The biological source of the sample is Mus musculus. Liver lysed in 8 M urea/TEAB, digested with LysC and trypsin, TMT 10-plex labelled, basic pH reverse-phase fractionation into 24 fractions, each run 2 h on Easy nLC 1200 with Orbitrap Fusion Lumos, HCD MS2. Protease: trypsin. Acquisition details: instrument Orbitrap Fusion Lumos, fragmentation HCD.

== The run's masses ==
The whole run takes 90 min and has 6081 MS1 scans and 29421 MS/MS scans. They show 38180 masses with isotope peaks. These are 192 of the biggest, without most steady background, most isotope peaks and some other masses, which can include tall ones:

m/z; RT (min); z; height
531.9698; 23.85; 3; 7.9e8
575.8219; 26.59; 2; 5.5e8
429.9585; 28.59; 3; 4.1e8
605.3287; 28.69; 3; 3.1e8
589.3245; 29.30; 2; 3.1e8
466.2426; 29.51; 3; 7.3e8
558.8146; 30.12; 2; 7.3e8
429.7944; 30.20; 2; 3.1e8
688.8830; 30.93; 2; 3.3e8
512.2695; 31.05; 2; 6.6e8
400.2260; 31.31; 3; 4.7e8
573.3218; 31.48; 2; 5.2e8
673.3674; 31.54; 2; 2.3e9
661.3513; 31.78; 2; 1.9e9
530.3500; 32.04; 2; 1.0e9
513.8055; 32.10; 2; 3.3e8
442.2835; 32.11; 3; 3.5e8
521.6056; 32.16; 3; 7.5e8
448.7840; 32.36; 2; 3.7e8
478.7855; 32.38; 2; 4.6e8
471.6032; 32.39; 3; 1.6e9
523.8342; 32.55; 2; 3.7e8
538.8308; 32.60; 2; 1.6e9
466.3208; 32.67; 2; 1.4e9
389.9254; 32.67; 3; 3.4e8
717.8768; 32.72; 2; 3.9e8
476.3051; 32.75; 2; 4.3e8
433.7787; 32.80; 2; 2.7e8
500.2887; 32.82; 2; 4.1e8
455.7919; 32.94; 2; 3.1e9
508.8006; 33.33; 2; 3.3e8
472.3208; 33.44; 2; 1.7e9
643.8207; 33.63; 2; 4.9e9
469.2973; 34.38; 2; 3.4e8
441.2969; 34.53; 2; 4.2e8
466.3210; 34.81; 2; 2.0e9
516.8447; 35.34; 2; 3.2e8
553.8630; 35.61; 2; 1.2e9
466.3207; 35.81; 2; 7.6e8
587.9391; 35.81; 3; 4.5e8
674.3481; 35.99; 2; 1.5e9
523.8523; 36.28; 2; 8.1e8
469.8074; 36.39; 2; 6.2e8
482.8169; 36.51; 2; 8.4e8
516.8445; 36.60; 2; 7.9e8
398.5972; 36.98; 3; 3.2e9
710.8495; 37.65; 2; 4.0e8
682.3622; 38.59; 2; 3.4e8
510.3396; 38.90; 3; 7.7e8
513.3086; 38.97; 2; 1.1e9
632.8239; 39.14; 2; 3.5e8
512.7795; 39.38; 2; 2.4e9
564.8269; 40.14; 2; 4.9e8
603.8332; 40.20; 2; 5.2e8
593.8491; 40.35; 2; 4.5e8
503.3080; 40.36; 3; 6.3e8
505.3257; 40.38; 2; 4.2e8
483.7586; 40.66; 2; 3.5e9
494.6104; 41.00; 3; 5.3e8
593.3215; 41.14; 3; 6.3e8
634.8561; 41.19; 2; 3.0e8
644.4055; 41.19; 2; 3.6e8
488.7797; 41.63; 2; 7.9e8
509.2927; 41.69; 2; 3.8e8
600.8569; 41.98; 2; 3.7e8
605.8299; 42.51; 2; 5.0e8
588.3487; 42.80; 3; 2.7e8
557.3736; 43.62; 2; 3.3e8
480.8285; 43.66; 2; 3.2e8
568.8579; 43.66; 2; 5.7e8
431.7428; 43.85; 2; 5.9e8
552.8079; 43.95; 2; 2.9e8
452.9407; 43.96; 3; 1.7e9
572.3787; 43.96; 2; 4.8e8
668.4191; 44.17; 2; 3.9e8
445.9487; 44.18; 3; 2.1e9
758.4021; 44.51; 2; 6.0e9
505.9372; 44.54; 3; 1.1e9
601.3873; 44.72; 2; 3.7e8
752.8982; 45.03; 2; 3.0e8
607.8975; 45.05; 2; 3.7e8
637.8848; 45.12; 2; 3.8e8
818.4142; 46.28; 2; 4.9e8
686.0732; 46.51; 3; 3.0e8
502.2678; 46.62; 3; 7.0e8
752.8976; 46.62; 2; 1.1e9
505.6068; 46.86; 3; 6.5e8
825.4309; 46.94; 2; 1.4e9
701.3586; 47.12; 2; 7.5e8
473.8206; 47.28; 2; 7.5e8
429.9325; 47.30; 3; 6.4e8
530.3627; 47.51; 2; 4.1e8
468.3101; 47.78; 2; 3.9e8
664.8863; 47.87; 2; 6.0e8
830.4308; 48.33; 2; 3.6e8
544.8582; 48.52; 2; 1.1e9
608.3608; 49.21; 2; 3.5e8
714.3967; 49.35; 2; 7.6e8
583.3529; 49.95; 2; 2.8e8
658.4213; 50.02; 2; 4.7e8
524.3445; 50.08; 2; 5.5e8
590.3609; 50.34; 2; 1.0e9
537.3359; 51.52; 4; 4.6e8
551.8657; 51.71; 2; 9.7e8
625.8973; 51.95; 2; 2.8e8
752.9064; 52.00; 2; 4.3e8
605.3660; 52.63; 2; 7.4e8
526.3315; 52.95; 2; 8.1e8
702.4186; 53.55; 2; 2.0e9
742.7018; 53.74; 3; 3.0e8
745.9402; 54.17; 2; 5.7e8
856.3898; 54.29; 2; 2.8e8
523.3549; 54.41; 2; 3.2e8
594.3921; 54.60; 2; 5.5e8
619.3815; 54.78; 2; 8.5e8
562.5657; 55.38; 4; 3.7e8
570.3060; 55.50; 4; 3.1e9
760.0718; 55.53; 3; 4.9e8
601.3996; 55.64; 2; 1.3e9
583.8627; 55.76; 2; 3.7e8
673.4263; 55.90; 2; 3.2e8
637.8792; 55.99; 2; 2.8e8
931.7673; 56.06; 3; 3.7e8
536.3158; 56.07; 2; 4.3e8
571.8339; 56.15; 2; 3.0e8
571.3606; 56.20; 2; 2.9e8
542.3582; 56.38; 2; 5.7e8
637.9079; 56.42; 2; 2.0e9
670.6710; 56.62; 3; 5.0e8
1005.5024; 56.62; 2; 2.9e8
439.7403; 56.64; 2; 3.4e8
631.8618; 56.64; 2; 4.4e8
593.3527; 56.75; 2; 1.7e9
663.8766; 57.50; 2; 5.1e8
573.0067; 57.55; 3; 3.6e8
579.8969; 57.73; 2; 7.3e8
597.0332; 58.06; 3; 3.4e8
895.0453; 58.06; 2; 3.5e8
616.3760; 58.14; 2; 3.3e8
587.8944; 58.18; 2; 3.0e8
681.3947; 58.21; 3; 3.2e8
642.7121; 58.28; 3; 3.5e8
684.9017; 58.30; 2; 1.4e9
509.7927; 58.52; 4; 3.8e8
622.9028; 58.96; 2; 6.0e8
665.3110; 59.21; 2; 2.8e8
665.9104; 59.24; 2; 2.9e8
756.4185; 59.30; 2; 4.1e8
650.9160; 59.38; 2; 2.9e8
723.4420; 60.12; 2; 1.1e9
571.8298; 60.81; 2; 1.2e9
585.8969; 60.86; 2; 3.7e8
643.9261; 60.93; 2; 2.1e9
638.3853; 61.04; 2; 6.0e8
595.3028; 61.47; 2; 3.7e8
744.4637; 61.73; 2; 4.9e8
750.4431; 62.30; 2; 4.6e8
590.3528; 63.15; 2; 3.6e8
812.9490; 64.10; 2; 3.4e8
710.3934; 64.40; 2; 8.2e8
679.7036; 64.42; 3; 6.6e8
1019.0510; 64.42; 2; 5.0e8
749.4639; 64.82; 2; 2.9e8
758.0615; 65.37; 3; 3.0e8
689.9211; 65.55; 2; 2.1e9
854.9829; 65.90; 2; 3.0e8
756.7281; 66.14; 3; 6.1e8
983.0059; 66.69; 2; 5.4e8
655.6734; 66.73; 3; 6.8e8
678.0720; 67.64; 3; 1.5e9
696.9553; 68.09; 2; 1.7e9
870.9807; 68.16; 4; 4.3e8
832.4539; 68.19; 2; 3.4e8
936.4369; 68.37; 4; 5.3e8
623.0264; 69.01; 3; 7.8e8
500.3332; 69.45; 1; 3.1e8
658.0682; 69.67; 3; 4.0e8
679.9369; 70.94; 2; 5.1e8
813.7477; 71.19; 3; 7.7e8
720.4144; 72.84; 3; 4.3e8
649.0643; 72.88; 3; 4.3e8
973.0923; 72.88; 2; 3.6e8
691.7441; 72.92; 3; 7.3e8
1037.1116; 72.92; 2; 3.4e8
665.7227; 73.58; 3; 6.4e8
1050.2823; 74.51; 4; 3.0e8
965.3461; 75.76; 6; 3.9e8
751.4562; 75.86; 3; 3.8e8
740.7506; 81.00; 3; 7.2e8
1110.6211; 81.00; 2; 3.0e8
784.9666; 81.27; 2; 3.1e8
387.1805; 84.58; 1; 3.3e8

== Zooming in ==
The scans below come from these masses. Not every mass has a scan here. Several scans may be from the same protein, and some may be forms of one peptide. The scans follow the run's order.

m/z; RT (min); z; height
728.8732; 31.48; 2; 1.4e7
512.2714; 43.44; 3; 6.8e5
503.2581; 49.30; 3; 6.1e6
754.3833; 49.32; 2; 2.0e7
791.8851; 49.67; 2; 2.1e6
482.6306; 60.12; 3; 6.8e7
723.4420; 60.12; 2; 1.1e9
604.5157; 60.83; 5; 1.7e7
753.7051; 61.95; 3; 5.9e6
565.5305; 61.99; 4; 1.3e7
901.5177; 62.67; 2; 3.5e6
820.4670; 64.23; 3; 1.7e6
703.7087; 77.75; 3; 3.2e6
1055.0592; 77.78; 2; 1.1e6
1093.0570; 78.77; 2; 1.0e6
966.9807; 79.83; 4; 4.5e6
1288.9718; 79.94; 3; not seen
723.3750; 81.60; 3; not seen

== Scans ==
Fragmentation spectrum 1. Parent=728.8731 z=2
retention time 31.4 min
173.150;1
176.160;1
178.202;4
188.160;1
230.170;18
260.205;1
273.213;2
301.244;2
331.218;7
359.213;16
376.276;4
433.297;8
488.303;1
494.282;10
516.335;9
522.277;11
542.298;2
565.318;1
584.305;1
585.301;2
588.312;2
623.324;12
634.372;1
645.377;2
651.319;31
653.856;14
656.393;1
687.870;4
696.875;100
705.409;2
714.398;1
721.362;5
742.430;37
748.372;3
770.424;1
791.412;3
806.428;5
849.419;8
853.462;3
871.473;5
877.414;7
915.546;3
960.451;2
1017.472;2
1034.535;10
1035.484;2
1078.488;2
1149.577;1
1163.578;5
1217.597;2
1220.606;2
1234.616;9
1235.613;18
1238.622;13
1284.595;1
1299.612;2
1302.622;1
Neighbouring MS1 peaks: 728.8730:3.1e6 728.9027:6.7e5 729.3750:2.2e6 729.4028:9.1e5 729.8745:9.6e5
Interpreted peaks: precursor-CH4SO 2+ = 696.875; y5-CH4SO = 742.430; b3 = 651.319; intact tag = 230.170; b1 = 359.213; a3 = 623.324; b2 = 522.277; a2 = 494.282; y7-CH4SO = 1034.535; y3-CH4SO = 516.335; y2 = 433.297; a5 = 849.419; b5 = 877.414; a1 = 331.218; y6-CH4SO = 871.473; y5 = 806.428; y1 = 376.276; b4 = 748.372; y4-CH4SO = 645.377; b6-CH4SO = 960.451; b7-CH4SO = 1017.472
Putative IDs:
1) [TMT6plex]-EYEPEM[Oxidation]GK[TMT6plex] [firm, 99%]
Protein: Sarcoplasmic/endoplasmic reticulum calcium ATPase 2 (Atp2a2, O55143) (or a close relative)

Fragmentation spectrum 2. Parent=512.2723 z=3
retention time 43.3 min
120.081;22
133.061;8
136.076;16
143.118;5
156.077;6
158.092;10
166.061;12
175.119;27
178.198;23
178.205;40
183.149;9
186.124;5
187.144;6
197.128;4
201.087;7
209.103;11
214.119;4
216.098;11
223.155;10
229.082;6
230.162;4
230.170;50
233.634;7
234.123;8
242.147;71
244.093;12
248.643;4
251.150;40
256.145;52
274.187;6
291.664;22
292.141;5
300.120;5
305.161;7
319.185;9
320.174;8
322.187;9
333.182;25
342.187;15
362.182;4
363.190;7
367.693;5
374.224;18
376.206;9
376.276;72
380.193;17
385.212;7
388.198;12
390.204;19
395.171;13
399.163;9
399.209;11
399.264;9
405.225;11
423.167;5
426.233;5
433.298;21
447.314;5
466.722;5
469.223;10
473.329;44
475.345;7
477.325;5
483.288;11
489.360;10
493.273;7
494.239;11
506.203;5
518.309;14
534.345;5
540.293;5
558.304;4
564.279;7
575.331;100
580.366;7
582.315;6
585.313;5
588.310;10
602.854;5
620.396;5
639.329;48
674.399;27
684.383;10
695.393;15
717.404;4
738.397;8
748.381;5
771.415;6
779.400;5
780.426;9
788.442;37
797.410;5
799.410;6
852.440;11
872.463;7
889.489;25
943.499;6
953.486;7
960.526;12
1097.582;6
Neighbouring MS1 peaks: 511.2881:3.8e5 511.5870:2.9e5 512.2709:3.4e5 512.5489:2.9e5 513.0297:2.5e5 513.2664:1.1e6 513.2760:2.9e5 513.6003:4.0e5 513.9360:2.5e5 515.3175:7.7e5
Interpreted peaks: no ion series assigned
Putative IDs: no confident match

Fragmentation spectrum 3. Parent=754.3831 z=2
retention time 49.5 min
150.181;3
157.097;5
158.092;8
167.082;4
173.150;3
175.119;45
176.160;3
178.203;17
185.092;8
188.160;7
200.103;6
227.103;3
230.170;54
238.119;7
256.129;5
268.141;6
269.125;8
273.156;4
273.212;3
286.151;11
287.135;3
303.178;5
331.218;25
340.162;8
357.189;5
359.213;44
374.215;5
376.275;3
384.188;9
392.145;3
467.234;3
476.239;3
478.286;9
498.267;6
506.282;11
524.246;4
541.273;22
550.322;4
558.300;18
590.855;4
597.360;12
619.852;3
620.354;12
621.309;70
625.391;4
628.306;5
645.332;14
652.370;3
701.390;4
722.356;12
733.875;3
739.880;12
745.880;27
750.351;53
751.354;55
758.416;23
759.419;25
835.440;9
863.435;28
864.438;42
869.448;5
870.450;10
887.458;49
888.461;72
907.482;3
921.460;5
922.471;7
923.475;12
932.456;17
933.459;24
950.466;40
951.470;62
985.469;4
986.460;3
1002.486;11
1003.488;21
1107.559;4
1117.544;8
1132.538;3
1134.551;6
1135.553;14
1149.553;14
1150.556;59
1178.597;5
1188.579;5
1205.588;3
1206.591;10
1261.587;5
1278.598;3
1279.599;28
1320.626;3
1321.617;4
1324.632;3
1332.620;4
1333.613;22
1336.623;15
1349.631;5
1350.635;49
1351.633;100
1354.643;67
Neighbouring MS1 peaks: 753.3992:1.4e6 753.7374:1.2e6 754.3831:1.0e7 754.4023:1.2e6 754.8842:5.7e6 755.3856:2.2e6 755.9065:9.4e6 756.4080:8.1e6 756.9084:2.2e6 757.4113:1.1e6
Interpreted peaks: b3 = 621.309; intact tag = 230.170; b4 = 750.351; y8 = 887.458; y1 = 175.119; b1 = 359.213; b6 = 950.466; b5 = 863.435; a1 = 331.218; y7 = 758.416; y5-NH3 = 541.273; y5 = 558.300; b6-H2O = 932.456; y10 = 1149.553; y6 = 645.332; a4 = 722.356; y2-NH3 = 286.151; y9 = 1002.486; b2 = 506.282; a5 = 835.440; int PSAQ = 384.188; a2 = 478.286; int SAQ-H2O = 269.125; y1-NH3 = 158.092; a6 = 922.471; int PSA-H2O = 238.119; b8 = 1134.551; y3 = 374.215; y3-NH3 = 357.189; y2 = 303.178; y6-NH3 = 628.306; y8-H2O = 869.448; int PSA = 256.129; y10-NH3 = 1132.538; int FDE = 392.145; int SAQ = 287.135; b9 = 1205.588
Putative IDs:
1) [TMT6plex]-EFDELSPSAQR [firm, 99%]
Protein: Sarcoplasmic/endoplasmic reticulum calcium ATPase 2 (Atp2a2, O55143)

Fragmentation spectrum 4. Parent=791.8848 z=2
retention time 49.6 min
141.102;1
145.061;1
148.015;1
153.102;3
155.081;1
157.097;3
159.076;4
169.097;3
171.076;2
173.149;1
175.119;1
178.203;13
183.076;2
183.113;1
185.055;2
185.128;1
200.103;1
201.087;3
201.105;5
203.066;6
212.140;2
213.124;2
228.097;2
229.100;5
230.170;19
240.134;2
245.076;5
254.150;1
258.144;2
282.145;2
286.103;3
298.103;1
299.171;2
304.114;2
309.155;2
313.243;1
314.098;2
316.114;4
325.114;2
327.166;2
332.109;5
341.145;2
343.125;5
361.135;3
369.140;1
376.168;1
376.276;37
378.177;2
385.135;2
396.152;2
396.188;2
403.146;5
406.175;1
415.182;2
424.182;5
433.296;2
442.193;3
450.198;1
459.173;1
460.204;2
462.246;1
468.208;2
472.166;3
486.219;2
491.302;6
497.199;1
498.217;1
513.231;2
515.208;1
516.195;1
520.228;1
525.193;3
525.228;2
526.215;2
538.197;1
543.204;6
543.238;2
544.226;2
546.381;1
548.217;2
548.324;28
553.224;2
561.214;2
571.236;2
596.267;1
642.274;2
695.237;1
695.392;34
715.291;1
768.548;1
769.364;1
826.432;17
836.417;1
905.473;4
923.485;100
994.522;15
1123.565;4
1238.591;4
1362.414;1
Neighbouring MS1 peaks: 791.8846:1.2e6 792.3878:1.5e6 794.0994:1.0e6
Interpreted peaks: y6 = 923.485; y1 = 376.276; y4 = 695.392; y3 = 548.324; intact tag = 230.170; y5 = 826.432; y7 = 994.522; int SD = 203.066; y2 = 491.302; int SDE = 332.109; int PM = 229.100; int PM-CO = 201.105; int DE = 245.076; int SDEA = 403.146; int DEA = 316.114; y8 = 1123.565; y9 = 1238.591; y6-H2O = 905.473; int GT = 159.076; int TSD-H2O = 286.103; b5-H2O = 442.193; b2 = 157.097; int EA = 201.087; int AP = 169.097; int GTSD = 361.135; int SDE-H2O = 314.098; b3 = 258.144; b6-H2O = 571.236; b5 = 460.204; b7-H2O = 642.274; b3-H2O = 240.134; int PMFGD = 548.217; int SD-H2O = 185.055; b4-H2O = 327.166; int EA-H2O = 183.076; int TSD = 304.114; int PMF = 376.168; y6 2+ = 462.246; int AP-CO = 141.102; int DEA-H2O = 298.103
Putative IDs:
1) VGTSDEAPMFGDK[TMT6plex] [firm, 99%]
Protein: Peptidyl-prolyl cis-trans isomerase FKBP5 (Fkbp5, Q64378)

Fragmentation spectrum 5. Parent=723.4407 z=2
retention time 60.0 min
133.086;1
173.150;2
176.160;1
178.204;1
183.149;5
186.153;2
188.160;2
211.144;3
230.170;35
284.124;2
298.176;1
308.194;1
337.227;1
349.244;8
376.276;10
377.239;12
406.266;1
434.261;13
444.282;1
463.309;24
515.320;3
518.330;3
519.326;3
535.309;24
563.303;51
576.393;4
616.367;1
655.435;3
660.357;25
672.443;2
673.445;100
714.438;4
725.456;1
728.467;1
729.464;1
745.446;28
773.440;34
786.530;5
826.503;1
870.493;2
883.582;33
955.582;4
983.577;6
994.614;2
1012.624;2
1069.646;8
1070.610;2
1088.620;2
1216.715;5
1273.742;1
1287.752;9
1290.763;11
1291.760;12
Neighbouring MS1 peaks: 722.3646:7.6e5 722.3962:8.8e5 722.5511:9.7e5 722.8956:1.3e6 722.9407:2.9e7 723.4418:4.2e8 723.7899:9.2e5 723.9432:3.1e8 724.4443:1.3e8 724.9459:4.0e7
Interpreted peaks: y4 = 673.445; b3 = 563.303; intact tag = 230.170; b5 = 773.440; y6 = 883.582; a5 = 745.446; b4 = 660.357; y2 = 463.309; a3 = 535.309; b2 = 434.261; b1 = 377.239; y1 = 376.276; y8 = 1069.646; a1 = 349.244; b7 = 983.577; y5 = 786.530; int PI-CO = 183.149; a7 = 955.582; y3 = 576.393; precursor-H2O 2+ = 714.438; int PI = 211.144; y4-H2O = 655.435; b8 = 1070.610; b6 = 870.493; y7 = 1012.624; int GEP = 284.124; y7-H2O = 994.614; int PIS = 298.176; a2 = 406.266; y4 2+ = 337.227
Putative IDs:
1) [TMT6plex]-FGEPIPISK[TMT6plex] [firm, 99%]
Protein: Fumarylacetoacetase (Fah, P35505)

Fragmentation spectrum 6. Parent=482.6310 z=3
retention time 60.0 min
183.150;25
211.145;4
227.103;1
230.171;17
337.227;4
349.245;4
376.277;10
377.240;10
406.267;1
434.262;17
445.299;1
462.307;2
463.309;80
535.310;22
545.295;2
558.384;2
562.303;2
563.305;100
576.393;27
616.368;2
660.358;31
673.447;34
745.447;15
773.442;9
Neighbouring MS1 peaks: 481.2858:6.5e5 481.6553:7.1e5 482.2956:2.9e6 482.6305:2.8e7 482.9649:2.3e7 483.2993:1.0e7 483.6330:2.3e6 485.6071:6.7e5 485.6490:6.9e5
Same neutral mass as scan 5, at another charge and at about the same time. Shared peaks include that scan's b3, b4, b5, y1, y2, y3, y4 and y4 2+.
Interpreted peaks: b3 = 563.305; y2 = 463.309; y4 = 673.447; b4 = 660.358; y3 = 576.393; int PI-CO = 183.150; a3 = 535.310; intact tag = 230.171; b2 = 434.262; a5 = 745.447; b1 = 377.240; y1 = 376.277; b5 = 773.442; a1 = 349.245; y4 2+ = 337.227; int PI = 211.145; y3-H2O = 558.384; b3-H2O = 545.295; int EP = 227.103; a2 = 406.267; y2-H2O = 445.299
Putative IDs:
1) [TMT6plex]-FGEPIPISK[TMT6plex] [firm, 99%]
Protein: Fumarylacetoacetase (Fah, P35505)

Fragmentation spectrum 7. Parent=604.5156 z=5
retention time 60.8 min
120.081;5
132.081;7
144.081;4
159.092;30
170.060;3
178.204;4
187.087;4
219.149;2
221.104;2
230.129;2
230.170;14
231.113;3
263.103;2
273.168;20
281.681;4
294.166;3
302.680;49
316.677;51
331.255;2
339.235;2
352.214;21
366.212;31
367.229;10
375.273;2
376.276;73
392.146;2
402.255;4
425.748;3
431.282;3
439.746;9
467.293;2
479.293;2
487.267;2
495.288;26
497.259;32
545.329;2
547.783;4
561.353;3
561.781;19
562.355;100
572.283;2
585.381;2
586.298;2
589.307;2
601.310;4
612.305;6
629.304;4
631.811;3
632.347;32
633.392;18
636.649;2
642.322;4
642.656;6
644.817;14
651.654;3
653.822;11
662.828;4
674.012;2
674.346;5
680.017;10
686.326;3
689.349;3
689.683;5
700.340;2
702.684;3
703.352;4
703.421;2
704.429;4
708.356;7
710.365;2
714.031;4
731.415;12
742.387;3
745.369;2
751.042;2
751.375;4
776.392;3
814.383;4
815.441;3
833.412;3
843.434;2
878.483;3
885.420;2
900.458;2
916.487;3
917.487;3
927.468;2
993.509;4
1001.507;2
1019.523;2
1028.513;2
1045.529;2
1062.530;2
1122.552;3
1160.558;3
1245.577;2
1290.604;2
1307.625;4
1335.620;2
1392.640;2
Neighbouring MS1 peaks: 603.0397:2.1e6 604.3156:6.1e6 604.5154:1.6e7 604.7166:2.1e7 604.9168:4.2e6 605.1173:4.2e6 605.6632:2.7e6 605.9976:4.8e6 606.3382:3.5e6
Interpreted peaks: y2 = 562.355; y1 = 376.276; b3 2+ = 316.677; b3 = 632.347; b6 2+ = 497.259; b4 2+ = 366.212; W immonium = 159.092; b2 = 495.288; y2-NH3 2+ = 273.168; b7 2+ = 561.781; y3 = 633.392; intact tag = 230.170; b4 = 731.415; b9-H2O 2+ = 653.822; b1 = 367.229; b5 2+ = 439.746; b8 2+ = 612.305; F immonium = 120.081; b9-NH3 = 1307.625; y4 = 704.429; y2 2+ = 281.681; b6 = 993.509; b9 2+ = 662.828; b11 2+ = 776.392; b5 = 878.483; b12 2+ = 833.412; b7 = 1122.552; int FD = 263.103; y2-NH3 = 545.329; b10-H2O 2+ = 710.365; a2 = 467.293; a4 = 703.421; a1 = 339.235; int FDE = 392.146
Putative IDs:
1) [TMT6plex]-HQHVFDETTLNNFM[Oxidation]GLGQAAWK[TMT6plex] [good, 90%]
Protein: Fumarylacetoacetase (Fah, P35505)

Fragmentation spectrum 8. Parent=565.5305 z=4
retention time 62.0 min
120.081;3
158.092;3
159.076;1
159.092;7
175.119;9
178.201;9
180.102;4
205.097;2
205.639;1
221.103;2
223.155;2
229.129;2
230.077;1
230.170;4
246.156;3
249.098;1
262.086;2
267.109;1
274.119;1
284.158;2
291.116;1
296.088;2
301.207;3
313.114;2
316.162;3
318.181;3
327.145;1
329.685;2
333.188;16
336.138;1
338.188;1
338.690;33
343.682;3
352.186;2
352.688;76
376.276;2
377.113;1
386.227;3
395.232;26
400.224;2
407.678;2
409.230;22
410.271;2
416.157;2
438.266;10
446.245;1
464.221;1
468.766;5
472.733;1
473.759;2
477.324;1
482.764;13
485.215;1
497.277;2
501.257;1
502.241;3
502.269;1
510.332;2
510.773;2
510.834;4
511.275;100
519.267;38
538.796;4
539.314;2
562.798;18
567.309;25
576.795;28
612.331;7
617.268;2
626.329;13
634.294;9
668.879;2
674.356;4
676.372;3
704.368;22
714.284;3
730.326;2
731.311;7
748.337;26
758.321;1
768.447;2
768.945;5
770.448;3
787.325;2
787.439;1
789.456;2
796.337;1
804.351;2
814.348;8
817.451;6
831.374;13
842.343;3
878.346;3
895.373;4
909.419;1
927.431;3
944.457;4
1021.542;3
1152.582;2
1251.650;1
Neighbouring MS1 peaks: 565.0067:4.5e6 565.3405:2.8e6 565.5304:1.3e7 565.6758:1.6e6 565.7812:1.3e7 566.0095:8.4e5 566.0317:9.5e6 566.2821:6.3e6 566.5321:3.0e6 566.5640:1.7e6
Interpreted peaks: b7 2+ = 511.275; b4 2+ = 352.688; y4 = 519.267; b8 2+ = 576.795; y6 = 748.337; b3 = 567.309; b5 2+ = 409.230; b4 = 704.368; y3 = 333.188; b9 2+ = 626.329; y7-CH4SO = 831.374; b6 2+ = 482.764; b2 = 438.266; y1 = 175.119; y5 = 634.294; y6-NH3 = 731.311; W immonium = 159.092; b5 = 817.451; y8-CH4SO = 944.457; y7 = 895.373; intact tag = 230.170; a4 = 676.372; b1 = 301.207; y1-NH3 = 158.092; y2 = 246.156; y7-NH3 = 878.346; b7 = 1021.542; b4-H2O 2+ = 343.682; y4-NH3 = 502.241; y3-NH3 = 316.162; F immonium = 120.081; int IFG = 318.181; b8 = 1152.582; b6-H2O 2+ = 473.759; a3 = 539.314; b5-H2O 2+ = 400.224; b3 2+ = 284.158; a2 = 410.271; int FG = 205.097; int M[Oxidation]N = 262.086; a5 = 789.456; int NDW = 416.157; y6-H2O = 730.326; y2-NH3 = 229.129; y5-NH3 = 617.268; int FGM = 336.138; int WS = 274.119; b9 = 1251.650; y4-H2O = 501.257; int ND = 230.077; int HE-H2O = 249.098; int SA = 159.076; b7-H2O 2+ = 502.269; int HE = 267.109; int M[Oxidation]ND = 377.113
Putative IDs:
1) [TMT6plex]-AHEHIFGMVLM[Oxidation]NDWSAR [firm, 99%]
Protein: Fumarylacetoacetase (Fah, P35505)

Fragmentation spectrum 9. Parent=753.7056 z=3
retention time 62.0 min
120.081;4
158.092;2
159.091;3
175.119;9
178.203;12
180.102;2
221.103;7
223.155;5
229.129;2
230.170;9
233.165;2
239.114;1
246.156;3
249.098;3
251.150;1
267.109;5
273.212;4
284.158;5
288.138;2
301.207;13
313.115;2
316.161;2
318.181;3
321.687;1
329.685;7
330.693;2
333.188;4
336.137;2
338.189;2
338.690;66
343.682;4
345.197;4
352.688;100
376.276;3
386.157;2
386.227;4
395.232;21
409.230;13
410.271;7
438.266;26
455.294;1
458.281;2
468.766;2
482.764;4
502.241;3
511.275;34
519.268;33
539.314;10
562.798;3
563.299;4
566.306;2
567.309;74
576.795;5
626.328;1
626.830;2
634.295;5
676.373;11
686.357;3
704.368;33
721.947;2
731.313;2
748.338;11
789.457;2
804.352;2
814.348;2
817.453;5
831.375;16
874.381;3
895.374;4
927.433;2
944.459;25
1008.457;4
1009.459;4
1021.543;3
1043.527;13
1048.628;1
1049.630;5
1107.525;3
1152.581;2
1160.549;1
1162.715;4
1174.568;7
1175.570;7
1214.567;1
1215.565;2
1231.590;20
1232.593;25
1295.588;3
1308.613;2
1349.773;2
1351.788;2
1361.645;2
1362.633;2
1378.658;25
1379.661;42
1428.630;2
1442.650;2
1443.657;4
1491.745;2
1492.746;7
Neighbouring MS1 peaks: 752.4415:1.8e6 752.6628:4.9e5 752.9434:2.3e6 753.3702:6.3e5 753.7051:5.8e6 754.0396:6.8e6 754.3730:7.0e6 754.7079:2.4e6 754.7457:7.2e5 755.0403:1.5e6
Same neutral mass as scan 8, in a different charge state and at about the same time. Shared peaks include scan 8's b9 2+, y1, y2, y3, y4, y5, y6 and y7.
Interpreted peaks: b4 2+ = 352.688; b3 = 567.309; y12-CH4SO isotope = 1379.661; b7 2+ = 511.275; y4 = 519.268; b4 = 704.368; b2 = 438.266; y12-CH4SO = 1378.658; y8-CH4SO = 944.459; y11-CH4SO isotope = 1232.593; y11-CH4SO = 1231.590; y7-CH4SO = 831.375; y9-CH4SO = 1043.527; b1 = 301.207; b5 2+ = 409.230; a4 = 676.373; y6 = 748.338; a3 = 539.314; y1 = 175.119; intact tag = 230.170; a2 = 410.271; y10-CH4SO isotope = 1175.570; y10-CH4SO = 1174.568; int HE = 267.109; b3 2+ = 284.158; b5 = 817.453; b8 2+ = 576.795; y5 = 634.295; int HI-CO = 223.155; y3 = 333.188; b6 2+ = 482.764; y12 isotope = 1443.657; F immonium = 120.081; y7 = 895.374; y8 isotope = 1009.459; b4-H2O 2+ = 343.682; y8 = 1008.457; a1 = 273.212; y4-NH3 = 502.241; y11 = 1295.588; y2 = 246.156; int HE-H2O = 249.098; int IFG = 318.181; W immonium = 159.091; b4-H2O = 686.357; b7 = 1021.543; y9 = 1107.525; y6-NH3 = 731.313; b8 = 1152.581; a5 = 789.457; y12 = 1442.650; int FGM = 336.137; y13-CH4SO = 1491.745; y2-NH3 = 229.129; y1-NH3 = 158.092; int GMV = 288.138; b9 2+ isotope = 626.830; y3-NH3 = 316.161; b9 2+ = 626.328; int HE-CO = 239.114; int HI = 251.150
Putative IDs:
1) [TMT6plex]-AHEHIFGMVLM[Oxidation]NDWSAR [firm, 99%]
Protein: Fumarylacetoacetase (Fah, P35505)

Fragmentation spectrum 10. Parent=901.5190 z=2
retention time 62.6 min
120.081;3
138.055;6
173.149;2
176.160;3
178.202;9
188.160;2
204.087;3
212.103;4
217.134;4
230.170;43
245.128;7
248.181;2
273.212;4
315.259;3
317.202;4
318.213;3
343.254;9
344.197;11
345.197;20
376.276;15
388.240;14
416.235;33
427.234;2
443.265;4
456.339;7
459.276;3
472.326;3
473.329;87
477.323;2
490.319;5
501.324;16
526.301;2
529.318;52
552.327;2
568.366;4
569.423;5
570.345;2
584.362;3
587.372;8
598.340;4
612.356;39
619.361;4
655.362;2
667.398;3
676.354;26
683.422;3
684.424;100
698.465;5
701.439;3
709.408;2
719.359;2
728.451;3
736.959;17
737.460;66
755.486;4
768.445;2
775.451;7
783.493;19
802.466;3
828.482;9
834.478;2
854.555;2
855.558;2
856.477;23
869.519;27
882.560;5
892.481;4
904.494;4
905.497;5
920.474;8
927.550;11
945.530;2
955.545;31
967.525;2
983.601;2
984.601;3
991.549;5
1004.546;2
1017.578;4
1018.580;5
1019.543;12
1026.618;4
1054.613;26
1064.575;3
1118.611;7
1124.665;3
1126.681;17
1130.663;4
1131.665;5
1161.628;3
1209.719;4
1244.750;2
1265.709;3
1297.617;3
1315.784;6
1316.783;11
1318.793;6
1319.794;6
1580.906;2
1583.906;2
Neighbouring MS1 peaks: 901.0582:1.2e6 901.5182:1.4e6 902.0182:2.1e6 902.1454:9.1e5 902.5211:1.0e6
Interpreted peaks: y4 = 684.424; y2 = 473.329; b3 = 529.318; intact tag = 230.170; b4-CH4SO = 612.356; b2 = 416.235; b7-CH4SO = 955.545; precursor-CH4SO 2+ = 869.519; b8-CH4SO = 1054.613; b4 = 676.354; b6-CH4SO = 856.477; b1 = 345.197; y5 = 783.493; y8 = 1126.681; a3 = 501.324; y1 = 376.276; a2 = 388.240; b7 = 1019.543; int PFV = 344.197; y3 = 587.372; b6 = 920.474; b8 = 1118.611; int PF = 245.128; y6 = 882.560; a7 = 991.549; y9-CH4SO = 1209.719; a1 = 317.202; int PFVV = 443.265; int PN = 212.103; int PF-CO = 217.134; a6 = 892.481; y4-NH3 = 667.398; F immonium = 120.081; b10-CH4SO = 1265.709; b5-CH4SO = 709.408; y3-NH3 = 570.345
Putative IDs:
1) [TMT6plex]-DALM[Oxidation]PFVVPNPK[TMT6plex] [firm, 99%]
Protein: Fumarylacetoacetase (Fah, P35505)

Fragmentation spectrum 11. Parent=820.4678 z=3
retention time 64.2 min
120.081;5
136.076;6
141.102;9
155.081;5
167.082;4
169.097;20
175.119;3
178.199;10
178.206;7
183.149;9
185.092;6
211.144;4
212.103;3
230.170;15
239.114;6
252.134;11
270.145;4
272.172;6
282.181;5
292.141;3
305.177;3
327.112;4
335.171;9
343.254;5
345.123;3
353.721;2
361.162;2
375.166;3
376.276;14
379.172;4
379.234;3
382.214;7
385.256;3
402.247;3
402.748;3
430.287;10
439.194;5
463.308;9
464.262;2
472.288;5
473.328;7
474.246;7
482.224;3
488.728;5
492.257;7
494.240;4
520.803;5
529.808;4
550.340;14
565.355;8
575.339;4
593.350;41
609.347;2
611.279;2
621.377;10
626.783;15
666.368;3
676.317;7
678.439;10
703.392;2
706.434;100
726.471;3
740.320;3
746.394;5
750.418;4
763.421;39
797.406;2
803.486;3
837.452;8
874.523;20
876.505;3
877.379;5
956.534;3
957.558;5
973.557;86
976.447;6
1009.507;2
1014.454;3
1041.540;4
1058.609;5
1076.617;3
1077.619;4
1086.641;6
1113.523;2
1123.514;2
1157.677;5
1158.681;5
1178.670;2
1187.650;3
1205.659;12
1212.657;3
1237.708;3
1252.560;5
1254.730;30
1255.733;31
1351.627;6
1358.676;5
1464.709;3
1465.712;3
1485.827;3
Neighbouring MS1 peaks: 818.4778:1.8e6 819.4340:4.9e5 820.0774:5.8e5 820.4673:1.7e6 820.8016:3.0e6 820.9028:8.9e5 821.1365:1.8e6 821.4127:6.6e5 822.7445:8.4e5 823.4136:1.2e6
Interpreted peaks: b4 = 706.434; y9 = 973.557; b3 = 593.350; y7 = 763.421; y12 isotope = 1255.733; y12 = 1254.730; b6 = 874.523; int PA = 169.097; intact tag = 230.170; b9 = 1205.659; int PAT-H2O = 252.134; b2 = 430.287; a4 = 678.439; int LP-CO = 183.149; int PA-CO = 141.102; a3 = 565.355; int PGHSL = 492.257; y7 2+ = 382.214; Y immonium = 136.076; y10 = 1086.641; y2 = 272.172; b8-H2O = 1058.609; y11 isotope = 1158.681; b1 = 343.254; y7-NH3 = 746.394; b7-H2O = 957.558; int PG = 155.081; y4 = 472.288; y11 = 1157.677; int LPA = 282.181; b3-H2O = 575.339; int PAT = 270.145; int LP = 211.144; int PGHS = 379.172; b8 isotope = 1077.619; b8 = 1076.617; y6 = 666.368; y5 2+ = 305.177; y8 = 876.505; y9-NH3 = 956.534; b9-H2O = 1187.650; int PALP = 379.234; y3 = 385.256; int PGH = 292.141; y12-NH3 = 1237.708; b5 = 803.486; y1 = 175.119; y5 = 609.347
Putative IDs:
1) [TMT6plex]-LSYLPATTEPALPIPGHSLPR [firm, 99%]
Protein: Sphingosine kinase 2 (Sphk2, Q9JIA7)

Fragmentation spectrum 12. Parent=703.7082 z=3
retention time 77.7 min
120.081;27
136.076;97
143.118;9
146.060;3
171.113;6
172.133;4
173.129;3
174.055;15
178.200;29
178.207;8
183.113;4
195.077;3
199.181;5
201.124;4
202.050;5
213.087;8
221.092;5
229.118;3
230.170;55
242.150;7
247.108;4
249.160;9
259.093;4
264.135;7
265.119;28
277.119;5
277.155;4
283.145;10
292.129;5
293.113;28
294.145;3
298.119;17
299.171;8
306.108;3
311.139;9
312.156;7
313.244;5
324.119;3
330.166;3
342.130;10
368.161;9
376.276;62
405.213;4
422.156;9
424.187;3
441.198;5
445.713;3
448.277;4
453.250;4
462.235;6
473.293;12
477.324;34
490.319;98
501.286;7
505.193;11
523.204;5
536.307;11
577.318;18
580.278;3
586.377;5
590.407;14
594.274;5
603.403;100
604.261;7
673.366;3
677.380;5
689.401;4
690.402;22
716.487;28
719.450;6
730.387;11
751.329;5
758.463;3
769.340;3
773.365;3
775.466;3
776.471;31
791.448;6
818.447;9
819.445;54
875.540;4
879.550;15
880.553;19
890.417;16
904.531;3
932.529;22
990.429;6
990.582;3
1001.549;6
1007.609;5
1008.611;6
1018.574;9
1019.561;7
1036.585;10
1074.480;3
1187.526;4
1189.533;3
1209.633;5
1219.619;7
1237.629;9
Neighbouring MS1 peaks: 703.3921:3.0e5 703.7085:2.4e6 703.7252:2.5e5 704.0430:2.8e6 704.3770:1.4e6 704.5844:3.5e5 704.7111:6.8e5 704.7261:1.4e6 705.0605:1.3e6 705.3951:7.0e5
Interpreted peaks: y3 = 603.403; y2 = 490.319; Y immonium = 136.076; y1 = 376.276; intact tag = 230.170; b2 = 293.113; a2 = 265.119; y4 = 716.487; F immonium = 120.081; y5 = 879.550; y2-NH3 = 473.293; b4-H2O = 505.193; int FY-CO = 283.145; int YI-CO = 249.160; int GL-CO = 143.118; int FYG = 368.161; int FY = 311.139; b3 = 422.156; int GLQ = 299.171; b5-H2O = 604.261; int QY-CO = 264.135; int ETV-H2O = 312.156; int LQ = 242.150; int GL = 171.113; int YGLQ = 462.235; y6 isotope = 1008.611; int YG = 221.092; int QY = 292.129; b6-H2O = 751.329; b4 = 523.204; y3-NH3 = 586.377; y6 = 1007.609; int LQY = 405.213; int TV = 201.124; int EE = 259.093; int TV-H2O = 183.113; int YI = 277.155; y6-NH3 = 990.582; int ETV = 330.166; b6 = 769.340; int TV-CO = 173.129
Putative IDs:
1) YEETVFYGLQYILNK[TMT6plex] [firm, 99%]
Protein: Nicotinamide phosphoribosyltransferase (Nampt, Q99KQ4)

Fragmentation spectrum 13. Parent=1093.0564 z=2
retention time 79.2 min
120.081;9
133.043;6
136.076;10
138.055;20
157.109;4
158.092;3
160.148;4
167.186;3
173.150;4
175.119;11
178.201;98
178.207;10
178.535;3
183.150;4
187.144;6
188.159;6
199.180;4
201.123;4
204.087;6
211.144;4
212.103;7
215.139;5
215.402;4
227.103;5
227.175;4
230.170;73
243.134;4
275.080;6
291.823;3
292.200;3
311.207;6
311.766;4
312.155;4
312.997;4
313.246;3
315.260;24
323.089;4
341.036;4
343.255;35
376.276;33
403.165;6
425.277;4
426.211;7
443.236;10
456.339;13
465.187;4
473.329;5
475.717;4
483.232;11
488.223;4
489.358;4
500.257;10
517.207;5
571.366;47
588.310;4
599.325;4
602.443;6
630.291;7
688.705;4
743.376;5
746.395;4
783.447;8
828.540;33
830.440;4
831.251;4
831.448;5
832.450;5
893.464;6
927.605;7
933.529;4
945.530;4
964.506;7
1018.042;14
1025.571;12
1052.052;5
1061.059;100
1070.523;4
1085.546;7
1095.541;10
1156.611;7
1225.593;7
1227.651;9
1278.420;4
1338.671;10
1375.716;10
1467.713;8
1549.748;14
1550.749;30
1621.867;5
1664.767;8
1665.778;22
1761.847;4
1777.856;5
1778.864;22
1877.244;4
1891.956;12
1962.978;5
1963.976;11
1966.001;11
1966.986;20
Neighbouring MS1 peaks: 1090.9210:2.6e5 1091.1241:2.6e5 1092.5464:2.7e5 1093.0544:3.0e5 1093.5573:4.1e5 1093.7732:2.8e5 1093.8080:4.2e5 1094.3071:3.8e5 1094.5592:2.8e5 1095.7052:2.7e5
Interpreted peaks: intact tag = 230.170; b3 = 571.366; b1 = 343.255; y14-CH4SO isotope = 1550.749; a1 = 315.260; y15-CH4SO isotope = 1665.778; y16-CH4SO isotope = 1778.864; y14-CH4SO = 1549.748; b2 = 456.339; y5-NH3 = 483.232; y1 = 175.119; y5 = 500.257; y4 = 443.236; b9-CH4SO = 1227.651; F immonium = 120.081; y15-CH4SO = 1664.767; b8-CH4SO = 1156.611; y4-NH3 = 426.211; y9 = 964.506; y8 = 893.464; b5 isotope = 832.450; y16-CH4SO = 1777.856; b5 = 831.448; y6 = 599.325; y7 = 746.395; y1-H2O = 157.109; y1-NH3 = 158.092
Putative IDs:
1) [TMT6plex]-LLDMELEM[Oxidation]AFFVGPGNR via the M+1 peak [fair, 65%]
2) [TMT6plex]-LLDM[Oxidation]ELEMAFFVGPGNR via the M+1 peak [speculative, 35%]
Protein: Fumarylacetoacetase (Fah, P35505)

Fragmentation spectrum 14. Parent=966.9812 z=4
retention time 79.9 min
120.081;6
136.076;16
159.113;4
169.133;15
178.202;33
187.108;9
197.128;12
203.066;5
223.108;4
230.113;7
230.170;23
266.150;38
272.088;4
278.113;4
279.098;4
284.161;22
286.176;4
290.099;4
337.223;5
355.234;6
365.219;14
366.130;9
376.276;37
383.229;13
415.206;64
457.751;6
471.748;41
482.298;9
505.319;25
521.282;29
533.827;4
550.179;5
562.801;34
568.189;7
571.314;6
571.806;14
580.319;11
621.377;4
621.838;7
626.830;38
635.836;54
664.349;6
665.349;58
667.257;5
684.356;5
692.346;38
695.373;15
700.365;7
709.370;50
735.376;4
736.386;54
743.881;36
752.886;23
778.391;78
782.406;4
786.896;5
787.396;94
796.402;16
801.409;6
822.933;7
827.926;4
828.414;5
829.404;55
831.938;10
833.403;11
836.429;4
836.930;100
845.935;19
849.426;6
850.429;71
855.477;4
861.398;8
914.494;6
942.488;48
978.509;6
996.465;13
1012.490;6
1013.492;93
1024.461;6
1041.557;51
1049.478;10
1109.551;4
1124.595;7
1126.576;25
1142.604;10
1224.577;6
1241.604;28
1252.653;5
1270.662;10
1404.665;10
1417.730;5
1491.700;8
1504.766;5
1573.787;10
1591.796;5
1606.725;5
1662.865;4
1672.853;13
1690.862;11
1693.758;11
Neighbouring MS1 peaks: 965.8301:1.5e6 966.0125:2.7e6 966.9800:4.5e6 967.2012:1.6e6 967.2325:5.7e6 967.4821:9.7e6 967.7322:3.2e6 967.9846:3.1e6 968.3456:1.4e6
Interpreted peaks: b13-H2O 2+ = 836.930; b12-H2O 2+ = 787.396; y6 = 1013.492; y5 = 850.429; b5 2+ = 415.206; y3 = 665.349; b5 = 829.404; b9 2+ = 635.836; y4 = 736.386; b7 = 1041.557; b10 2+ = 709.370; b6 = 942.488; b6 2+ = 471.748; int SVP-H2O = 266.150; b9-H2O 2+ = 626.830; b4 = 692.346; y1 = 376.276; b11-H2O 2+ = 743.881; b8-H2O 2+ = 562.801; b7 2+ = 521.282; y8 = 1241.604; y7 = 1126.576; y2 = 505.319; b11 2+ = 752.886; intact tag = 230.170; int SVP = 284.161; b13 2+ = 845.935; b12 2+ = 796.402; Y immonium = 136.076; int VP-CO = 169.133; b8 2+ = 571.806; int SVPV = 383.229; y6-NH3 = 996.465; b13-H2O = 1672.853; int VP = 197.128; b13 = 1690.862; y12 = 1693.758; y5-NH3 = 833.403; b9 = 1270.662; b8 = 1142.604; y9 = 1404.665; b12-H2O = 1573.787; int DSY = 366.130; int PVSVV = 482.298; int SV = 187.108; y10 = 1491.700; b10-H2O 2+ = 700.365; int TQ = 230.113; b8-H2O = 1124.595; a4 = 664.349; F immonium = 120.081; a5 = 801.409; a6 = 914.494; b16-H2O 2+ = 978.509; b12 = 1591.796; b10 = 1417.730; int SD = 203.066; y11 = 1606.725; b11 = 1504.766; b9-H2O = 1252.653; y7-NH3 = 1109.551; int SV-CO = 159.113; int SDS = 290.099; int YD = 279.098; int VSV = 286.176; int YN = 278.113; a13 = 1662.865; int SDS-H2O = 272.088
Putative IDs:
1) [TMT6plex]-DAFEHIVTQFSSVPVSVVSDSYDIYNAC[Carbamidomethyl]EK[TMT6plex] [firm, 99%]
Protein: Nicotinamide phosphoribosyltransferase (Nampt, Q99KQ4)

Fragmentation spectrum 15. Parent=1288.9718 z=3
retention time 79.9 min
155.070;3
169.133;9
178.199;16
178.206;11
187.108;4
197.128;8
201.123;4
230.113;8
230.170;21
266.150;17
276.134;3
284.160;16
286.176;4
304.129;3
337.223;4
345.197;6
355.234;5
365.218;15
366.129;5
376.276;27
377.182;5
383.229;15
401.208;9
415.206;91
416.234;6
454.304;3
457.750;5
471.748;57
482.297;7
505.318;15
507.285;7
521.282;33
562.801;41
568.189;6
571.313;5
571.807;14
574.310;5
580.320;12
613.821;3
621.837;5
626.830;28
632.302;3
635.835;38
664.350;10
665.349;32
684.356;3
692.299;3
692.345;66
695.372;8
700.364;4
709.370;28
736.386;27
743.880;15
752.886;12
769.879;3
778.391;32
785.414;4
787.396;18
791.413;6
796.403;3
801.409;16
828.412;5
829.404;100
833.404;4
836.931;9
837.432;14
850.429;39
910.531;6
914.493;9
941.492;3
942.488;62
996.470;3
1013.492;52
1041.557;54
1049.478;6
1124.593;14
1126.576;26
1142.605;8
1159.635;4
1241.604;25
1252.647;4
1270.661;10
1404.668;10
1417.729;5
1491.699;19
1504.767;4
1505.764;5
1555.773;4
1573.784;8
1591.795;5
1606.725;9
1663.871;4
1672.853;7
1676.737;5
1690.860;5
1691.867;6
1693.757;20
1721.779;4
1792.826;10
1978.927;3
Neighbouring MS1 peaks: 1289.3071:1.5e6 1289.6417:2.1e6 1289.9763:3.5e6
The same neutral mass as scan 14, in a different charge state and at about the same time. Shared peaks include that scan's y5, y6, y7, y8, y9, y10, y11 and y12.
Interpreted peaks: b5 = 829.404; b5 2+ = 415.206; b4 = 692.345; b6 = 942.488; b6 2+ = 471.748; b7 = 1041.557; y6 = 1013.492; b8-H2O 2+ = 562.801; y5 = 850.429; b9 2+ = 635.835; b7 2+ = 521.282; y3 = 665.349; b9-H2O 2+ = 626.830; b10 2+ = 709.370; y1 = 376.276; y4 = 736.386; y7 = 1126.576; y8 = 1241.604; intact tag = 230.170; y12 = 1693.757; y10 = 1491.699; b12-H2O 2+ = 787.396; int SVP-H2O = 266.150; int SVP = 284.160; a5 = 801.409; int SVPV = 383.229; b11-H2O 2+ = 743.880; y2 = 505.318; b8 2+ = 571.807; b13-H2O 2+ isotope = 837.432; b8-H2O = 1124.593; b11 2+ = 752.886; y9 = 1404.668; y13 = 1792.826; b9 = 1270.661; a4 = 664.350; int VP-CO = 169.133; a6 = 914.493; y11 = 1606.725; b13-H2O 2+ = 836.931; b12-H2O = 1573.784; b8 = 1142.605; int VP = 197.128; int TQ = 230.113; b13-H2O = 1672.853; int PVSVV = 482.297; b1 = 345.197; b2 = 416.234; b13 isotope = 1691.867; b10 = 1417.729; y12-NH3 = 1676.737; b12 = 1591.795; b11 isotope = 1505.764; int DSY = 366.129; b13 = 1690.860; int TQF = 377.182; y5-NH3 = 833.404; b11 = 1504.767; int VSV = 286.176; b10-H2O 2+ = 700.364; int SV = 187.108; b9-H2O = 1252.647; int VT = 201.123; b12 2+ = 796.403; y6-NH3 = 996.470; int QF = 276.134; y15 = 1978.927
Putative IDs:
1) [TMT6plex]-DAFEHIVTQFSSVPVSVVSDSYDIYNAC[Carbamidomethyl]EK[TMT6plex] [firm, 99%]
Protein: Nicotinamide phosphoribosyltransferase (Nampt, Q99KQ4)

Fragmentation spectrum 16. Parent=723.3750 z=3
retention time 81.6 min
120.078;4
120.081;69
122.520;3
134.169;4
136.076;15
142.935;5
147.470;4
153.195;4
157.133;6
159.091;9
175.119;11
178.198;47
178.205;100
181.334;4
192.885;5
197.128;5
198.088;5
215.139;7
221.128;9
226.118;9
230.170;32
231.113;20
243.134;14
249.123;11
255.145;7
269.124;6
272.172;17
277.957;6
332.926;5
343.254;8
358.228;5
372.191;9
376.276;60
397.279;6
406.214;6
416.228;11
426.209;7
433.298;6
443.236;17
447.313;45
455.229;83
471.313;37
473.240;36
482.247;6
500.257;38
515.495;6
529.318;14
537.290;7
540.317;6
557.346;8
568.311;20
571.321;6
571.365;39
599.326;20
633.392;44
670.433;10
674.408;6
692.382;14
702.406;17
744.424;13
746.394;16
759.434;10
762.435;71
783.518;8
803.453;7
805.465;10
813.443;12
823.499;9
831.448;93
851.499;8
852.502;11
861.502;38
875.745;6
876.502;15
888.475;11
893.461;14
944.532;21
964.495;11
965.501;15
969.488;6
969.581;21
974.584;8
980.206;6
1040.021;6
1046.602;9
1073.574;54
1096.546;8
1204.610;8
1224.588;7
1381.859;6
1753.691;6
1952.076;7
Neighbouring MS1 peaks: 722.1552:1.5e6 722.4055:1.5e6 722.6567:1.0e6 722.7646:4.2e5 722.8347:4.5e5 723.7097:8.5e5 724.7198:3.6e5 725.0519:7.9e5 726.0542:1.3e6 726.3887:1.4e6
Interpreted peaks: b5 = 831.448; F immonium = 120.081; b7 = 1073.574; b3 = 571.365; y5 = 500.257; intact tag = 230.170; b6 = 944.532; y6 = 599.326; y4 = 443.236; b4 = 702.406; y7 = 746.394; y8 = 893.461; b5-H2O = 813.443; y1 = 175.119; y9 = 964.495; b8 = 1204.610; b1 = 343.254; y4-NH3 = 426.209; y11 = 1224.588; a5 = 803.453; a4 = 674.408; int PGN = 269.124
Putative IDs:
1) [TMT6plex]-LLDMELEMAFFVGPGNR [firm, 99%]
Protein: Fumarylacetoacetase (Fah, P35505)
Likely also present: [TMT6plex]-ALDYLAIGVHELAAISER, charge 3, m/z 724.07; its peaks: b3 = 529.318; b4 = 692.382; y7 = 759.434; b5 = 805.465; b6 = 876.502; y8 = 888.475; b8 = 1046.602

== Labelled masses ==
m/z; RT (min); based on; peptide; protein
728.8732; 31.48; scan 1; [TMT6plex]-EYEPEM[Oxidation]GK[TMT6plex]; Atp2a2 (or a close relative)
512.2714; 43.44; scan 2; not assigned; -
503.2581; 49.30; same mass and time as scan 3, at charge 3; [TMT6plex]-EFDELSPSAQR; Atp2a2
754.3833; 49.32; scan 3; [TMT6plex]-EFDELSPSAQR; Atp2a2
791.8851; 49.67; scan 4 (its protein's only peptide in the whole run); VGTSDEAPMFGDK[TMT6plex]; Fkbp5 (rests on one peptide)
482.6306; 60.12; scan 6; [TMT6plex]-FGEPIPISK[TMT6plex]; Fah
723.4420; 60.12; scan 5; [TMT6plex]-FGEPIPISK[TMT6plex]; Fah
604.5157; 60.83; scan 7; [TMT6plex]-HQHVFDETTLNNFM[Oxidation]GLGQAAWK[TMT6plex]; Fah
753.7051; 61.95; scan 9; [TMT6plex]-AHEHIFGMVLM[Oxidation]NDWSAR; Fah
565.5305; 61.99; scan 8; [TMT6plex]-AHEHIFGMVLM[Oxidation]NDWSAR; Fah
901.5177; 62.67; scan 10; [TMT6plex]-DALM[Oxidation]PFVVPNPK[TMT6plex]; Fah
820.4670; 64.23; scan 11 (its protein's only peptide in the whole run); [TMT6plex]-LSYLPATTEPALPIPGHSLPR; Sphk2 (rests on one peptide)
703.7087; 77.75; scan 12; YEETVFYGLQYILNK[TMT6plex]; Nampt
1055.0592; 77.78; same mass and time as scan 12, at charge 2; YEETVFYGLQYILNK[TMT6plex]; Nampt
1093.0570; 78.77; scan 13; [TMT6plex]-LLDMELEM[Oxidation]AFFVGPGNR via the M+1 peak (site uncertain); Fah
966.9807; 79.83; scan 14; [TMT6plex]-DAFEHIVTQFSSVPVSVVSDSYDIYNAC[Carbamidomethyl]EK[TMT6plex]; Nampt
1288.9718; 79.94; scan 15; [TMT6plex]-DAFEHIVTQFSSVPVSVVSDSYDIYNAC[Carbamidomethyl]EK[TMT6plex]; Nampt
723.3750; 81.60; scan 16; [TMT6plex]-LLDMELEMAFFVGPGNR; Fah

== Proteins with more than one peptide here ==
- Scans 1 and 3: 2 peptides of Sarcoplasmic/endoplasmic reticulum calcium ATPase 2 (Atp2a2, O55143). These scans cover residues 121-128 and 656-666 of its 1044 residues. 1 of the peptides could also come from a close relative.
- Scans 5, 6, 7, 8, 9, 10, 13 and 16: 5 peptides of Fumarylacetoacetase (Fah, P35505). These scans cover residues 58-79, 195-237 and 267-278 of its 419 residues.
- Scans 12, 14 and 15: 2 peptides of Nicotinamide phosphoribosyltransferase (Nampt, Q99KQ4). These scans cover residues 54-68 and 260-289 of its 491 residues.